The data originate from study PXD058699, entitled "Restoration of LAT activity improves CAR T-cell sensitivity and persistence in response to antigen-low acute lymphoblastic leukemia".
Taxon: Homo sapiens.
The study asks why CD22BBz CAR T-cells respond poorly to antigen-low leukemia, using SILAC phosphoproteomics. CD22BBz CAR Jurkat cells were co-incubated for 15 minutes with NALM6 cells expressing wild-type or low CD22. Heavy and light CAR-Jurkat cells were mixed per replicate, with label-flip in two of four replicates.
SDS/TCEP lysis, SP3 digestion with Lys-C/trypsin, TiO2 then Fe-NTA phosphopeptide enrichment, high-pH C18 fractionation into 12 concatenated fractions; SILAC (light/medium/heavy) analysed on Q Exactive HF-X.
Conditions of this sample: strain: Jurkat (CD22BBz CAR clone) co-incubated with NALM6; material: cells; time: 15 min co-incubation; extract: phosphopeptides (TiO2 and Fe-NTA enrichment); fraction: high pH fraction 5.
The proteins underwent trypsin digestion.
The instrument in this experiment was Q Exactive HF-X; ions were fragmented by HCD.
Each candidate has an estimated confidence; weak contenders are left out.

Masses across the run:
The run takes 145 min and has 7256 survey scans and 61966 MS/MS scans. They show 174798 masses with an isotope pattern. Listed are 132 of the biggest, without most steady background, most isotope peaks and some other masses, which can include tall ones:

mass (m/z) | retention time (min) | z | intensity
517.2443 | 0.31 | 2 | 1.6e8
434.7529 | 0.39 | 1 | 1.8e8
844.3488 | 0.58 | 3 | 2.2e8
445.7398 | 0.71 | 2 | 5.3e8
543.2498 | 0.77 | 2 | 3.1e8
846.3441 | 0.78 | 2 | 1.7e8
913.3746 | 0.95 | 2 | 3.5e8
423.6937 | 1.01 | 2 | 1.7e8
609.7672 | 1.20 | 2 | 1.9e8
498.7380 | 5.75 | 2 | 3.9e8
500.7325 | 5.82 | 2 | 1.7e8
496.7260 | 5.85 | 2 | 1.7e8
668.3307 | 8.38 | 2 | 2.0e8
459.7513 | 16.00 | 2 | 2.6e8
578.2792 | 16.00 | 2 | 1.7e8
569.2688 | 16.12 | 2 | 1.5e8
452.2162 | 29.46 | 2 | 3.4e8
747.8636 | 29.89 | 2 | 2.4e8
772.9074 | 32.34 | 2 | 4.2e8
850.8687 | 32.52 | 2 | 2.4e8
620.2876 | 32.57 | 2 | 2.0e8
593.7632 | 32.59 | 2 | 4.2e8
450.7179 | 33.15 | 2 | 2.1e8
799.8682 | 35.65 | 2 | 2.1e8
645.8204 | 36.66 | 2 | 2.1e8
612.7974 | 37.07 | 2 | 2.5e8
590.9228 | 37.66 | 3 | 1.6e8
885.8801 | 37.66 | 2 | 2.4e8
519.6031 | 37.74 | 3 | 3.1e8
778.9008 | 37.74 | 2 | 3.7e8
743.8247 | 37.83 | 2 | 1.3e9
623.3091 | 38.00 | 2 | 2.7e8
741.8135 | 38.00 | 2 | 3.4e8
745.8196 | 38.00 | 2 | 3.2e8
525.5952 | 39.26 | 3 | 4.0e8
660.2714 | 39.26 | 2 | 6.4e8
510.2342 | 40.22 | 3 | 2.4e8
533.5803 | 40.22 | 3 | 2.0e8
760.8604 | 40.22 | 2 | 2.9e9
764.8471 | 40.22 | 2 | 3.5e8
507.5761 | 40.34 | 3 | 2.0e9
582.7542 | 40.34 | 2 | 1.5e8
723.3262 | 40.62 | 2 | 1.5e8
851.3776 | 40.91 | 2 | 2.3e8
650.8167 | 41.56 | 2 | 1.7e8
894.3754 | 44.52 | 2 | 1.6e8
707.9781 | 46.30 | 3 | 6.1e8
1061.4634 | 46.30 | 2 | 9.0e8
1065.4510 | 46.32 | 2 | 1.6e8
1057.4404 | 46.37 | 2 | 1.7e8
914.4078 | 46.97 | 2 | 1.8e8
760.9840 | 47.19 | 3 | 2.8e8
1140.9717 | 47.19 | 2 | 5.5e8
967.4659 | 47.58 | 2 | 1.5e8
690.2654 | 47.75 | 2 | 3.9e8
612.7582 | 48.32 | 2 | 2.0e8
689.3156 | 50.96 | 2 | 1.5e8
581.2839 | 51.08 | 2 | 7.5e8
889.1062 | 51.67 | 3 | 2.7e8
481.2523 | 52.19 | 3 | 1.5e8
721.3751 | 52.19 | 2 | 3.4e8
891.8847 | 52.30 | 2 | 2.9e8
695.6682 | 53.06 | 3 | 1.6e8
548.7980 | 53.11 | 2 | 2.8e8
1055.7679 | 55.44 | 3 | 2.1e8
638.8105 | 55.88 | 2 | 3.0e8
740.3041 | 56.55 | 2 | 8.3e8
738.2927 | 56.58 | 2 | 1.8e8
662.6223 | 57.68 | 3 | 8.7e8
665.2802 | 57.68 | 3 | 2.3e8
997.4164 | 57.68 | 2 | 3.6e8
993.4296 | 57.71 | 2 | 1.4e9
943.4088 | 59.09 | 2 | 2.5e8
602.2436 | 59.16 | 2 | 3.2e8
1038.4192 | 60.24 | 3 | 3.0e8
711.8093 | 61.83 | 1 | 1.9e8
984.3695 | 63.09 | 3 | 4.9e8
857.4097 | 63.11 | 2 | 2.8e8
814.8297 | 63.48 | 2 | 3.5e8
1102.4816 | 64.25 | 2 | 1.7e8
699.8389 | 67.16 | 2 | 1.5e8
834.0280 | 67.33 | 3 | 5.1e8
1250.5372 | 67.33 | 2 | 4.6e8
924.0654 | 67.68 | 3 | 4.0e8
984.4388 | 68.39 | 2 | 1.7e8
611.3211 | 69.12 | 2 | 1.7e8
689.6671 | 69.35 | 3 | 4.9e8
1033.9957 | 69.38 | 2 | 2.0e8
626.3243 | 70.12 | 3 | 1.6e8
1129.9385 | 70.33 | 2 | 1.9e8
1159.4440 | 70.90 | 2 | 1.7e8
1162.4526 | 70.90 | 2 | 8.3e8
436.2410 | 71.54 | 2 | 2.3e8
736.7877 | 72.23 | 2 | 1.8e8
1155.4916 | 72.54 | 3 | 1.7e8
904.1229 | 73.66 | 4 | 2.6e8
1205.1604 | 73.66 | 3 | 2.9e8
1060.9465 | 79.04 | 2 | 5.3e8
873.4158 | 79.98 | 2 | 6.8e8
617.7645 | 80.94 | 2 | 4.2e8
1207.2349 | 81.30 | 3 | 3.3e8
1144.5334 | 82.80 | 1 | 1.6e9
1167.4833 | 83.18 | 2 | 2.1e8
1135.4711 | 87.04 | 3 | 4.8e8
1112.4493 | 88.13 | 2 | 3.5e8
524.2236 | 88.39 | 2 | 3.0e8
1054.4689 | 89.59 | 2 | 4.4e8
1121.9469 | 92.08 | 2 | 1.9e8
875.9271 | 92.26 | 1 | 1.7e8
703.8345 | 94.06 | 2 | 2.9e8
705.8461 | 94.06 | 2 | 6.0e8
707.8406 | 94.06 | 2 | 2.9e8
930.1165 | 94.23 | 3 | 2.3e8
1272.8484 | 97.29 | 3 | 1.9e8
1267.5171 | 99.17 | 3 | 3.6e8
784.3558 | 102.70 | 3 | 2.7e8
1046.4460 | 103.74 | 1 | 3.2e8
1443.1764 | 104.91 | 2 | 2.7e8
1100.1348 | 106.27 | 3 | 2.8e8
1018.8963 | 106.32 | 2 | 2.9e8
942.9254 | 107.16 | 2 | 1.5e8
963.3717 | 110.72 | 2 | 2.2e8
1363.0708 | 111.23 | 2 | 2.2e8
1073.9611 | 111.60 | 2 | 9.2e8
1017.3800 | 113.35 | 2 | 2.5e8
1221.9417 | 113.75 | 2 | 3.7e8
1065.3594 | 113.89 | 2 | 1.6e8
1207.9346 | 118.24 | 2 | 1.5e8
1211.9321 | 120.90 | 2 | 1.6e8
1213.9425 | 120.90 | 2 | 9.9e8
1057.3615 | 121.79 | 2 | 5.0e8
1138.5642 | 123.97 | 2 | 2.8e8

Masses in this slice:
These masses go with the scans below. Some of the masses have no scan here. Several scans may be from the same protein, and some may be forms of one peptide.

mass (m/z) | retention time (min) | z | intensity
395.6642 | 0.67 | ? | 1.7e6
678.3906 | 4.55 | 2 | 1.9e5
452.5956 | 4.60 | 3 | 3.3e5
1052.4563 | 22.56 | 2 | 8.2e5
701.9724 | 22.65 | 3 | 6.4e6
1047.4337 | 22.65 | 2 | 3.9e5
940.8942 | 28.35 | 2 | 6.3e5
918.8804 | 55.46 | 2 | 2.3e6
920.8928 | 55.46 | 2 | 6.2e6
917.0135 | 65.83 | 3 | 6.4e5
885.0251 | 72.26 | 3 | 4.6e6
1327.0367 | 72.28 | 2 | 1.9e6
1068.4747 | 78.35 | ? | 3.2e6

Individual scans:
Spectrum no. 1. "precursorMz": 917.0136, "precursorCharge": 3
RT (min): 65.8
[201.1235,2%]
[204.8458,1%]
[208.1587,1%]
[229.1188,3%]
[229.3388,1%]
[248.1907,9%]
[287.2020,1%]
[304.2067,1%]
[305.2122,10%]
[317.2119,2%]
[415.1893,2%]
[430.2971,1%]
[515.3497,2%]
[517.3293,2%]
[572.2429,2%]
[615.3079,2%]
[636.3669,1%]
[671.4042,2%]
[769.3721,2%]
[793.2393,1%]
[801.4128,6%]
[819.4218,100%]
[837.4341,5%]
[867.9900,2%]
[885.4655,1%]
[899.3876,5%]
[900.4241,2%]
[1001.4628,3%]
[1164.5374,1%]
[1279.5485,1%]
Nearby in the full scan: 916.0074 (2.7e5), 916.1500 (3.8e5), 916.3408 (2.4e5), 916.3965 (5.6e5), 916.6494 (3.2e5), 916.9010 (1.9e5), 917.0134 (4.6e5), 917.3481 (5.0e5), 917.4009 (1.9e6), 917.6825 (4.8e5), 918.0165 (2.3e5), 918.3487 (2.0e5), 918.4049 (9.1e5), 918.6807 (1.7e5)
Top hit: LDS(+79.97)SEM(+15.99)DHSENEDYTMSS(+79.97)PLPGK(+4.03), probability 25%; or LDSS(+79.97)EM(+15.99)DHSENEDYTMSS(+79.97)PLPGK(+4.03), probability 25%; or LDSSEM(+15.99)DHS(+79.97)ENEDYTMSS(+79.97)PLPGK(+4.03), probability 20%; or LDS(+79.97)SEM(+15.99)DHSENEDYTMS(+79.97)SPLPGK(+4.03), probability 5%; or other, probability 25%
From: Sister chromatid cohesion protein PDS5 homolog B (PDS5B, Q9NTI5), if the peptide is right
Explained peaks, assuming the first:
| m/z | ion |
|---|---|
| 305.21 | y3 |
| 1001.46 | y9 |
| 229.12 | b2 |
| 900.42 | y8 |
| 515.35 | y5 |
| 201.12 | a2 |
| 671.40 | y7-H3PO4 |
| 769.37 | y7 |
| 1164.54 | y10 |
| 1279.55 | y11 |
| 208.16 | y2 |
| 793.24 | b13^2+ |
| 287.20 | y3-H2O |

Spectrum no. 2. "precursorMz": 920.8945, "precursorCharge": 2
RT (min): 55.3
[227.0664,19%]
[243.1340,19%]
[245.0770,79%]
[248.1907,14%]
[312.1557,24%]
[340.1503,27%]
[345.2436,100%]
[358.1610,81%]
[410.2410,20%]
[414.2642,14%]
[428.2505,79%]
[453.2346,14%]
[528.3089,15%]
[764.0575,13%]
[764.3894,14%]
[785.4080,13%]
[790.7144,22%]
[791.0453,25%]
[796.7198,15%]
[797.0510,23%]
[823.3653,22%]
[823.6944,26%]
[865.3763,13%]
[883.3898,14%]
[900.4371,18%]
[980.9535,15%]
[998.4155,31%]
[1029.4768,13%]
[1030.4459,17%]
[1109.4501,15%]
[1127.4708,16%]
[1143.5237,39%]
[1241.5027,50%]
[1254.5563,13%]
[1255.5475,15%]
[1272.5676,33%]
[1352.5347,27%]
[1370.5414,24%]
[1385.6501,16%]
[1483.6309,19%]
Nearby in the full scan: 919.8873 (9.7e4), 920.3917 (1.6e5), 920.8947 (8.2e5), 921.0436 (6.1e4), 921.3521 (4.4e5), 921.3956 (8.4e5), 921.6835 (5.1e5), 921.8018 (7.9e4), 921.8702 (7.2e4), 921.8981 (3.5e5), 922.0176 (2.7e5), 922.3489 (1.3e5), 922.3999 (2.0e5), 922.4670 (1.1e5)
Top hit: EDILENEDEQNS(+79.97)PPK(+4.03), probability 99%
From: Sister chromatid cohesion protein PDS5 homolog B (PDS5B, Q9NTI5)
Explained peaks:
| m/z | ion |
|---|---|
| 345.24 | y3 |
| 358.16 | b3 |
| 245.08 | b2 |
| 1241.50 | y10 |
| 1143.52 | y10-H3PO4 |
| 1272.57 | y11-H3PO4 |
| 998.42 | y8 |
| 340.15 | b3-H2O |
| 1352.53 | y11-H2O |
| 1370.54 | y11 |
| 227.07 | b2-H2O |
| 1483.63 | y12 |
| 243.13 | int(LE) |
| 900.44 | y8-H3PO4 |
| 1385.65 | y12-H3PO4 |
| 1109.45 | y9-H2O |
| 528.31 | y5-H3PO4 |
| 453.23 | b4-H2O |
| 248.19 | y2 |
| 414.26 | y4-H3PO4 |
| 883.39 | y7 |
| 785.41 | y7-H3PO4 |
| 1029.48 | y9-H3PO4 |
| 865.38 | y7-H2O |

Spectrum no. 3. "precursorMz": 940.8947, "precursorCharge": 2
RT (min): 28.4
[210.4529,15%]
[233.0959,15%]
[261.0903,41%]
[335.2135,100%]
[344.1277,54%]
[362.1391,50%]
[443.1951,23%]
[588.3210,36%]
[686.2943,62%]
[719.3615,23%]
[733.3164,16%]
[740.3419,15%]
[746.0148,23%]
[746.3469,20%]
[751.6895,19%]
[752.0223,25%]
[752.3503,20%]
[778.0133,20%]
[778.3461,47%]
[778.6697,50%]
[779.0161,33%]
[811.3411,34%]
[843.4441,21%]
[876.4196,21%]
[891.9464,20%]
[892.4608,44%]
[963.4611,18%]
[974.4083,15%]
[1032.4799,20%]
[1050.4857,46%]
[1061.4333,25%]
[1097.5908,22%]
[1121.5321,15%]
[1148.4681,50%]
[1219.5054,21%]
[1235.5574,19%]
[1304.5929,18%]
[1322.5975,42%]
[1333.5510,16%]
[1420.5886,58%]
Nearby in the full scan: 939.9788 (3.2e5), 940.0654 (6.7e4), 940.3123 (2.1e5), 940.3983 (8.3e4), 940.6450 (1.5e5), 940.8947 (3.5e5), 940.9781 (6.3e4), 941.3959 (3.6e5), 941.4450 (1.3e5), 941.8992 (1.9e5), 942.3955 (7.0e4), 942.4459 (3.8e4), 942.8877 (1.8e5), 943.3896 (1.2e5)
Top hit: METVSNASSSSNPSS(+79.97)PGR(+6.02), probability 90%; or METVSNASSSSNPS(+79.97)SPGR(+6.02), probability 5%
From: Sister chromatid cohesion protein PDS5 homolog B (PDS5B, Q9NTI5)
Explained peaks, assuming the first:
| m/z | ion |
|---|---|
| 335.21 | y3 |
| 686.29 | y6 |
| 1420.59 | y14 |
| 344.13 | b3-H2O |
| 362.14 | b3 |
| 1148.47 | y11 |
| 1050.49 | y11-H3PO4 |
| 1322.60 | y14-H3PO4 |
| 261.09 | b2 |
| 588.32 | y6-H3PO4 |
| 1061.43 | y10 |
| 443.20 | b4-H2O |
| 1219.51 | y12 |
| 876.42 | y9-H3PO4 |
| 1235.56 | y13-H3PO4 |
| 963.46 | y10-H3PO4 |
| 733.32 | b7 |
| 1333.55 | y13 |
| 974.41 | y9 |
| 233.10 | a2 |
| 1121.53 | y12-H3PO4 |

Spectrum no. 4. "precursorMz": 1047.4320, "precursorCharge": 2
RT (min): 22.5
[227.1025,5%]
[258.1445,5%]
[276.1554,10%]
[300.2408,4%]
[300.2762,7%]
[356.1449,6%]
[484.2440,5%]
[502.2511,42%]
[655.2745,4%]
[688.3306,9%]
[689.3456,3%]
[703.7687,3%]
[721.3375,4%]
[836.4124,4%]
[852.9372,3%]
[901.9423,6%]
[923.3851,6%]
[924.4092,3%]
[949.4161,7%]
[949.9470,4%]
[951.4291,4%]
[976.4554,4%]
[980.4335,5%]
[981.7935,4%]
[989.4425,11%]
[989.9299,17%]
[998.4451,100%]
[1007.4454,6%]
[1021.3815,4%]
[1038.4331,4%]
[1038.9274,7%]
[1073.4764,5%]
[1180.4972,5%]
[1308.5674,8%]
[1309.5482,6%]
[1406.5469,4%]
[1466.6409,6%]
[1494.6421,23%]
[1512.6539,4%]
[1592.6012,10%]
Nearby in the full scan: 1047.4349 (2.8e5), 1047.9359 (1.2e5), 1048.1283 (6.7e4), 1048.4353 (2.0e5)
Top hit: RGHTAS(+79.97)ESDEQQWPEEK, probability 50%; or RGHT(+79.97)ASESDEQQWPEEK, probability 25%; or RGHTASES(+79.97)DEQQWPEEK, probability 15%
From: Sister chromatid cohesion protein PDS5 homolog B (PDS5B, Q9NTI5)
Explained peaks, assuming the first:
| m/z | ion |
|---|---|
| 998.45 | precursor-H3PO4^2+ |
| 502.25 | y4 |
| 1494.64 | b13-H3PO4 |
| 276.16 | y2 |
| 1592.60 | b13 |
| 688.33 | y5 |
| 1308.57 | b12-H3PO4 |
| 1038.93 | precursor-NH3^2+ |
| 923.39 | b9-H3PO4 |
| 356.14 | int(PEE) |
| 484.24 | y4-H2O |
| 1180.50 | b11-H3PO4 |
| 1073.48 | y8 |
| 227.10 | int(PE) |
| 258.14 | y2-H2O |
| 1021.38 | b9 |
| 721.34 | b7-H3PO4 |
| 1406.55 | b12 |
| 1038.43 | precursor-H2O^2+ |
| 703.77 | b12^2+ |

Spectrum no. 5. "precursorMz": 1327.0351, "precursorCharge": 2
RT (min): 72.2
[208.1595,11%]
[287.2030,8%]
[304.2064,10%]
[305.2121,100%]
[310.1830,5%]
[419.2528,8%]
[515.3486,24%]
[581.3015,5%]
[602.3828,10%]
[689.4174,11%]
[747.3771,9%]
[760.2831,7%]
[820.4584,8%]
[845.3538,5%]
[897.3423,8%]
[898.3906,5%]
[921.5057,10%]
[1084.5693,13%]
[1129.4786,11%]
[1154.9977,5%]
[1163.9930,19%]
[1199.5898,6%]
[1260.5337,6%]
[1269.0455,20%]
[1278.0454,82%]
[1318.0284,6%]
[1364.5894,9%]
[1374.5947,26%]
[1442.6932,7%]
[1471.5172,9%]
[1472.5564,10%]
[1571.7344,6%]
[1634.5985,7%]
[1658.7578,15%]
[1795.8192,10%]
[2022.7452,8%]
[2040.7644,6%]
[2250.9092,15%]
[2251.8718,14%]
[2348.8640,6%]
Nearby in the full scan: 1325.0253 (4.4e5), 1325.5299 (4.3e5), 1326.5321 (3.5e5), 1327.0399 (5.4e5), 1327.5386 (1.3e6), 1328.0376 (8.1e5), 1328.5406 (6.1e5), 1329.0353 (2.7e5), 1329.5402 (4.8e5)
Top hit: LDS(+79.97)SEMDHSENEDYTMSSPLPGK(+4.03), probability 80%; or LDSS(+79.97)EMDHSENEDYTMSSPLPGK(+4.03), probability 20%
From: Sister chromatid cohesion protein PDS5 homolog B (PDS5B, Q9NTI5)
Explained peaks, assuming the first:
| m/z | ion |
|---|---|
| 305.21 | y3 |
| 1278.05 | precursor-H3PO4^2+ |
| 515.35 | y5 |
| 1163.99 | y21-H3PO4^2+ |
| 2250.91 | b20-H3PO4 |
| 1658.76 | y15 |
| 1084.57 | y10 |
| 1129.48 | y20^2+ |
| 689.42 | y7 |
| 208.16 | y2 |
| 602.38 | y6 |
| 921.51 | y9 |
| 1795.82 | y16 |
| 1471.52 | b13-H3PO4 |
| 820.46 | y8 |
| 897.34 | b8-H3PO4 |
| 287.20 | y3-H2O |
| 1442.69 | y13 |
| 1634.60 | b14-H3PO4 |
| 760.28 | b7-H3PO4 |
| 1571.73 | y14 |
| 2040.76 | b18-H3PO4 |
| 2348.86 | b20 |
| 1318.03 | precursor-H2O^2+ |
| 1199.59 | y11 |

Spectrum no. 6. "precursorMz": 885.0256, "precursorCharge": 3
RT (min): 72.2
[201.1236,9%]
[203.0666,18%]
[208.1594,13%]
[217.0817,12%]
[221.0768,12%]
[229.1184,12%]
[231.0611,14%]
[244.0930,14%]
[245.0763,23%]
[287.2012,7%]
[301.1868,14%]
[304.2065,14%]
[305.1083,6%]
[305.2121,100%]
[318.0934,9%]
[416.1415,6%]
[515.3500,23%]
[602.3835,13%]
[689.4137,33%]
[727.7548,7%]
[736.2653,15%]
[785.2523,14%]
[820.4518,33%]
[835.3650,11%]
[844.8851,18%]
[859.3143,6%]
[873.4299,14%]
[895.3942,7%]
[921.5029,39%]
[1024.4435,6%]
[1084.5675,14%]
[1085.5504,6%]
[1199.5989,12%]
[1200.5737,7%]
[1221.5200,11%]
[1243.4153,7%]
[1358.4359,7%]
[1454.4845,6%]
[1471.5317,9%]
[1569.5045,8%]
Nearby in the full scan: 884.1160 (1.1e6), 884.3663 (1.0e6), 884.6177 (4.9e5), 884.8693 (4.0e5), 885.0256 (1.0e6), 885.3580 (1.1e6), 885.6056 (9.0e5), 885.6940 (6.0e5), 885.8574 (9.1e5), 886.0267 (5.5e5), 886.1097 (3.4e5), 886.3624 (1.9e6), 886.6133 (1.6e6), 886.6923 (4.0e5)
Top hit: LDSS(+79.97)EMDHSENEDYTMSSPLPGK(+4.03), probability 35%; or LDSSEMDHS(+79.97)ENEDYTMSSPLPGK(+4.03), probability 35%; or LDS(+79.97)SEMDHSENEDYTMSSPLPGK(+4.03), probability 25%
From: Sister chromatid cohesion protein PDS5 homolog B (PDS5B, Q9NTI5)
Explained peaks, assuming the first:
| m/z | ion |
|---|---|
| 305.21 | y3 |
| 921.50 | y9 |
| 689.41 | y7 |
| 820.45 | y8 |
| 515.35 | y5 |
| 245.08 | int(ED) |
| 203.07 | int(DS) |
| 736.27 | b13-H3PO4^2+ |
| 244.09 | int(EN) |
| 1084.57 | y10 |
| 785.25 | b13^2+ |
| 208.16 | y2 |
| 602.38 | y6 |
| 217.08 | int(SE) |
| 1199.60 | y11 |
| 229.12 | b2 |
| 1471.53 | b13-H3PO4 |
| 201.12 | a2 |
| 1569.50 | b13 |
| 287.20 | y3-H2O |
| 1454.48 | b12 |

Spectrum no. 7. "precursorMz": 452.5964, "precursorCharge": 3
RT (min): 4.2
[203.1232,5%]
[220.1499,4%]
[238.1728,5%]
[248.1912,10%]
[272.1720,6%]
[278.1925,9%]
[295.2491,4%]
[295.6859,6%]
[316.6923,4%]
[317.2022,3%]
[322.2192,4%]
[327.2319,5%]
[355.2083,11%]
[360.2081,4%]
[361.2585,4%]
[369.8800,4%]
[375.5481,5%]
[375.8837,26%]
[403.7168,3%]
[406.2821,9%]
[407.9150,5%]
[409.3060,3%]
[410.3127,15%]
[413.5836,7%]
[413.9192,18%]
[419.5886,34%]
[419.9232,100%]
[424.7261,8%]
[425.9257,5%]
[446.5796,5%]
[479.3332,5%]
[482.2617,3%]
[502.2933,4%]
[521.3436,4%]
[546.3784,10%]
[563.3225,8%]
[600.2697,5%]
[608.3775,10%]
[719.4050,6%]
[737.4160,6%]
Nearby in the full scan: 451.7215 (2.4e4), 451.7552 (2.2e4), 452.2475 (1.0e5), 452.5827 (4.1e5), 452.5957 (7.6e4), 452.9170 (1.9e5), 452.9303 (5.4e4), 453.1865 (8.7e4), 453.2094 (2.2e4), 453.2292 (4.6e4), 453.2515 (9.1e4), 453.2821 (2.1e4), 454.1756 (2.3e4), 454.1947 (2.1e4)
Top hit: GR(+6.02)PPK(+4.03)PLGGGT(+79.97)PK(+4.03), probability 80%; or other, probability 20%
From: Sister chromatid cohesion protein PDS5 homolog B (PDS5B, Q9NTI5), if the peptide is right
Explained peaks:
| m/z | ion |
|---|---|
| 546.38 | b5 |
| 248.19 | y2 |
| 203.12 | b2-NH3 |
| 600.27 | y6 |
| 502.29 | y6-H3PO4 |
| 322.22 | b6^2+ |
| 220.15 | b2 |
| 317.20 | b3 |

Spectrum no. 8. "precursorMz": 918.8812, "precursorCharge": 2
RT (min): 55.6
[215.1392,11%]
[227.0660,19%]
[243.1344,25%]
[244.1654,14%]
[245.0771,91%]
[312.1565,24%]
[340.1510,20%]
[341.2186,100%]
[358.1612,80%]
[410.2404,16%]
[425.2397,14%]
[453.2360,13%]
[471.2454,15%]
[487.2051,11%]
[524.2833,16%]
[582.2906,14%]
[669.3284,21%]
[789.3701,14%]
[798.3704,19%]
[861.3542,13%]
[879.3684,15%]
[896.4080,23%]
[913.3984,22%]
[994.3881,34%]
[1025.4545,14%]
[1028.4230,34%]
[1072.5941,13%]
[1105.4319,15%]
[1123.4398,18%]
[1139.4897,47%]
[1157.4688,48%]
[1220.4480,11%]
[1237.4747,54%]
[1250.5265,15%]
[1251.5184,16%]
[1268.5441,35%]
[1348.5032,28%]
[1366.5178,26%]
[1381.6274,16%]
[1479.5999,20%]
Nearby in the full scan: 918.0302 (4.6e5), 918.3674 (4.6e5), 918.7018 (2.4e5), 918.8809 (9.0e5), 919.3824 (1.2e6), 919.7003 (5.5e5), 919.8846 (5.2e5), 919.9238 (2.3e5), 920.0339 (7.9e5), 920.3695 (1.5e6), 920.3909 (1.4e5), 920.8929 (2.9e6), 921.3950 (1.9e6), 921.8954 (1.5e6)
Compared with scan 2, this peptide measures about 4.03 Da lighter. The peaks in common include that scan's b2 and b3. Moved by the same mass: scan 2's y2 to 244.17, y3 to 341.22, y7 to 879.37, y8 to 994.39, y10 to 1237.47.
Top hit: EDILENEDEQNS(+79.97)PPK, probability 99%
From: Sister chromatid cohesion protein PDS5 homolog B (PDS5B, Q9NTI5)
Explained peaks:
| m/z | ion |
|---|---|
| 341.22 | y3 |
| 245.08 | b2 |
| 358.16 | b3 |
| 1237.47 | y10 |
| 1139.49 | y10-H3PO4 |
| 1268.54 | y11-H3PO4 |
| 994.39 | y8 |
| 1348.50 | y11-H2O |
| 1366.52 | y11 |
| 243.13 | int(LE) |
| 896.41 | y8-H3PO4 |
| 340.15 | b3-H2O |
| 1479.60 | y12 |
| 227.07 | b2-H2O |
| 1123.44 | y9 |
| 410.24 | y4-H3PO4 |
| 1381.63 | y12-H3PO4 |
| 524.28 | y5-H3PO4 |
| 879.37 | y7 |
| 471.25 | b4 |
| 244.17 | y2 |
| 1025.45 | y9-H3PO4 |
| 861.35 | y7-H2O |
| 453.24 | b4-H2O |
| 1220.45 | y10-NH3 |
| 215.14 | int(LE-CO) |

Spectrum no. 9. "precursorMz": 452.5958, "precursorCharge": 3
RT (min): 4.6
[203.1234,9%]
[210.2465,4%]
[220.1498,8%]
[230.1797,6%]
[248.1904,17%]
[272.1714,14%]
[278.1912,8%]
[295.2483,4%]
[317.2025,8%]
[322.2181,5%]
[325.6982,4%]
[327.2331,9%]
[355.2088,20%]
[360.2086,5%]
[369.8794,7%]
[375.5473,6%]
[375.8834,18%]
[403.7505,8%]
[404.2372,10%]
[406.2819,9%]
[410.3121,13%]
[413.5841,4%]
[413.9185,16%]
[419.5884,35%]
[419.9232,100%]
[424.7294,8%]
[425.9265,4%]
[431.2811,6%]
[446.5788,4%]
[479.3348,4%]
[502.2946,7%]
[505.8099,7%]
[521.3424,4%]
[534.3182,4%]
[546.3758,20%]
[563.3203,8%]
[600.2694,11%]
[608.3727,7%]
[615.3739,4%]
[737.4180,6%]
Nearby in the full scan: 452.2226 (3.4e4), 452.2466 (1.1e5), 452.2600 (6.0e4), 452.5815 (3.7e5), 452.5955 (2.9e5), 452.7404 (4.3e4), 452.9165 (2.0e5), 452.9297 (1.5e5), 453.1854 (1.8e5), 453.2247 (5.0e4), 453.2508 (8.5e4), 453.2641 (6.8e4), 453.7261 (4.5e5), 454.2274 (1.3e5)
Top hit: GR(+6.02)PPK(+4.03)PLGGGT(+79.97)PK(+4.03), probability 99%
From: Sister chromatid cohesion protein PDS5 homolog B (PDS5B, Q9NTI5)
Explained peaks:
| m/z | ion |
|---|---|
| 546.38 | b5 |
| 248.19 | y2 |
| 600.27 | y6 |
| 203.12 | b2-NH3 |
| 327.23 | int(PPK(+4.03)) |
| 220.15 | b2 |
| 317.20 | b3 |
| 502.29 | y6-H3PO4 |
| 505.81 | b11-H3PO4^2+ |
| 230.18 | y2-H2O |
| 322.22 | b6^2+ |
| 615.37 | y7-H3PO4 |

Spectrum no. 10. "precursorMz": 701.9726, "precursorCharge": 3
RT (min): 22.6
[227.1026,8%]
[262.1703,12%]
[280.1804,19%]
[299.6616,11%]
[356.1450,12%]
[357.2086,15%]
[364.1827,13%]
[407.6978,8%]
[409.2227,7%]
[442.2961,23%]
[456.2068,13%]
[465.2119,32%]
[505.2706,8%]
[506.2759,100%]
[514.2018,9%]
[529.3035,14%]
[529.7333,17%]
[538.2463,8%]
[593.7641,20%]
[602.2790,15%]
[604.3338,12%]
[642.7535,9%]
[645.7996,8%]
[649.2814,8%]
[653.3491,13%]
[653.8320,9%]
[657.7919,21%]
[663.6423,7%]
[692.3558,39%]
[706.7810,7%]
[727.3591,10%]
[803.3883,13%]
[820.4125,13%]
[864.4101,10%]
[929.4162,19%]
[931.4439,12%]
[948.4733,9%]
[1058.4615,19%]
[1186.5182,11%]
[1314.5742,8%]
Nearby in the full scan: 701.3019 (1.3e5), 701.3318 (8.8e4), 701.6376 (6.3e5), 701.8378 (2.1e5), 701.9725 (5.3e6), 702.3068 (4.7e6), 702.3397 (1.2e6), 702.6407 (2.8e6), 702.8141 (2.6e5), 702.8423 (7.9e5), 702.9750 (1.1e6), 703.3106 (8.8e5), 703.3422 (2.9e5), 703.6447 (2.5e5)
Top hit: R(+6.02)GHTAS(+79.97)ESDEQQWPEEK(+4.03), probability 85%; or R(+6.02)GHT(+79.97)ASESDEQQWPEEK(+4.03), probability 10%
From: Sister chromatid cohesion protein PDS5 homolog B (PDS5B, Q9NTI5)
Explained peaks, assuming the first:
| m/z | ion |
|---|---|
| 506.28 | y4 |
| 692.36 | y5 |
| 465.21 | b9-H3PO4^2+ |
| 657.79 | b12-H3PO4^2+ |
| 593.76 | b11-H3PO4^2+ |
| 929.42 | b9-H3PO4 |
| 1058.46 | b10-H3PO4 |
| 280.18 | y2 |
| 529.73 | b10-H3PO4^2+ |
| 357.21 | b3 |
| 364.18 | b7-H3PO4^2+ |
| 803.39 | y6-NH3 |
| 820.41 | y6 |
| 356.15 | int(PEE) |
| 262.17 | y2-H2O |
| 931.44 | y7-NH3 |
| 299.66 | b6-H3PO4^2+ |
| 1186.52 | b11-H3PO4 |
| 727.36 | b7-H3PO4 |
| 948.47 | y7 |
| 642.75 | b11^2+ |
| 514.20 | b9^2+ |
| 227.10 | int(PE) |
| 1314.57 | b12-H3PO4 |
| 407.70 | b8-H3PO4^2+ |
| 706.78 | b12^2+ |
| 409.22 | y3 |

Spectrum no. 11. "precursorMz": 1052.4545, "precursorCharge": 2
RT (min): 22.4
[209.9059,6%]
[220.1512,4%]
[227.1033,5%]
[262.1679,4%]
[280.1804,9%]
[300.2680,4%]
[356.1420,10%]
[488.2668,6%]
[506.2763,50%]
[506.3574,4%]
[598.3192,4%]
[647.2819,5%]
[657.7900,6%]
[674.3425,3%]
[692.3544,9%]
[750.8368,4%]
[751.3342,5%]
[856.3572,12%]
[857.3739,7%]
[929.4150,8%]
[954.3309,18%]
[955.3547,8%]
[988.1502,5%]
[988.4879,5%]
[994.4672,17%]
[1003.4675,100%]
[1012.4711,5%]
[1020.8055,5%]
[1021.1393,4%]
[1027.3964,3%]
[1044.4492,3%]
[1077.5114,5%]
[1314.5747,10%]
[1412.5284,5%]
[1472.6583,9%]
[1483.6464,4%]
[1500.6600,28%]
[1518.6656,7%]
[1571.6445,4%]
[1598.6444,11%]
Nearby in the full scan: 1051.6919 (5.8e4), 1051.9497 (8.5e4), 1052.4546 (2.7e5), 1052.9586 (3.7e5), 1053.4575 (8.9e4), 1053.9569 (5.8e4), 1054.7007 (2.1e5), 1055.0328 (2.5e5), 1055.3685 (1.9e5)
The same neutral mass as scan 10, in a different charge state and at about the same time. The peaks in common include scan 10's y2, y4 and y5.
Top hit: R(+6.02)GHTAS(+79.97)ESDEQQWPEEK(+4.03), probability 60%; or R(+6.02)GHT(+79.97)ASESDEQQWPEEK(+4.03), probability 20%; or R(+6.02)GHTASES(+79.97)DEQQWPEEK(+4.03), probability 10%
From: Sister chromatid cohesion protein PDS5 homolog B (PDS5B, Q9NTI5)
Explained peaks, assuming the first:
| m/z | ion |
|---|---|
| 1003.47 | precursor-H3PO4^2+ |
| 506.28 | y4 |
| 1500.66 | b13-H3PO4 |
| 1598.64 | b13 |
| 1314.57 | b12-H3PO4 |
| 280.18 | y2 |
| 692.35 | y5 |
| 929.42 | b9-H3PO4 |
| 488.27 | y4-H2O |
| 657.79 | b12-H3PO4^2+ |
| 227.10 | int(PE) |
| 1412.53 | b12 |
| 1077.51 | y8 |
| 751.33 | b13-H3PO4^2+ iso1 |
| 598.32 | b6-H3PO4 |
| 262.17 | y2-H2O |
| 220.15 | b2 |
| 750.84 | b13-H3PO4^2+ |
| 674.34 | y5-H2O |
| 1027.40 | b9 |

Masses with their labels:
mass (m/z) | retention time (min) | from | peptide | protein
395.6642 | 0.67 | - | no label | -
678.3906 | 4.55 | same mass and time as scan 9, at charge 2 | GR(+6.02)PPK(+4.03)PLGGGT(+79.97)PK(+4.03) | PDS5B
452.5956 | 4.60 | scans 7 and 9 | GR(+6.02)PPK(+4.03)PLGGGT(+79.97)PK(+4.03) | PDS5B
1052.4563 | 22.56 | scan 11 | R(+6.02)GHTAS(+79.97)ESDEQQWPEEK(+4.03) (site uncertain) | PDS5B
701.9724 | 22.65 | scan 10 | R(+6.02)GHTAS(+79.97)ESDEQQWPEEK(+4.03) (site uncertain) | PDS5B
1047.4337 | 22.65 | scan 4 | RGHTAS(+79.97)ESDEQQWPEEK (site uncertain) | PDS5B
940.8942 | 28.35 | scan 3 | METVSNASSSSNPSS(+79.97)PGR(+6.02) (site uncertain) | PDS5B
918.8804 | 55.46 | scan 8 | EDILENEDEQNS(+79.97)PPK | PDS5B
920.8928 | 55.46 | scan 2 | EDILENEDEQNS(+79.97)PPK(+4.03) | PDS5B
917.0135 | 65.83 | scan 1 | LDS(+79.97)SEM(+15.99)DHSENEDYTMSS(+79.97)PLPGK(+4.03) (only a guess) | PDS5B, if the peptide is right
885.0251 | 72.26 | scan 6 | LDSS(+79.97)EMDHSENEDYTMSSPLPGK(+4.03) (site uncertain) | PDS5B
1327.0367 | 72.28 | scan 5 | LDS(+79.97)SEMDHSENEDYTMSSPLPGK(+4.03) (site uncertain) | PDS5B
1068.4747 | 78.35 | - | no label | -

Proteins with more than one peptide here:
- Scans 2, 3, 4, 5, 6, 8, 9, 10 and 11: 5 peptides of Sister chromatid cohesion protein PDS5 homolog B (PDS5B, Q9NTI5). These scans cover residues 1152-1169, 1174-1196, 1252-1268, 1272-1286 and 1291-1303 of its 1447 residues. Scans 1 and 7 may belong here too.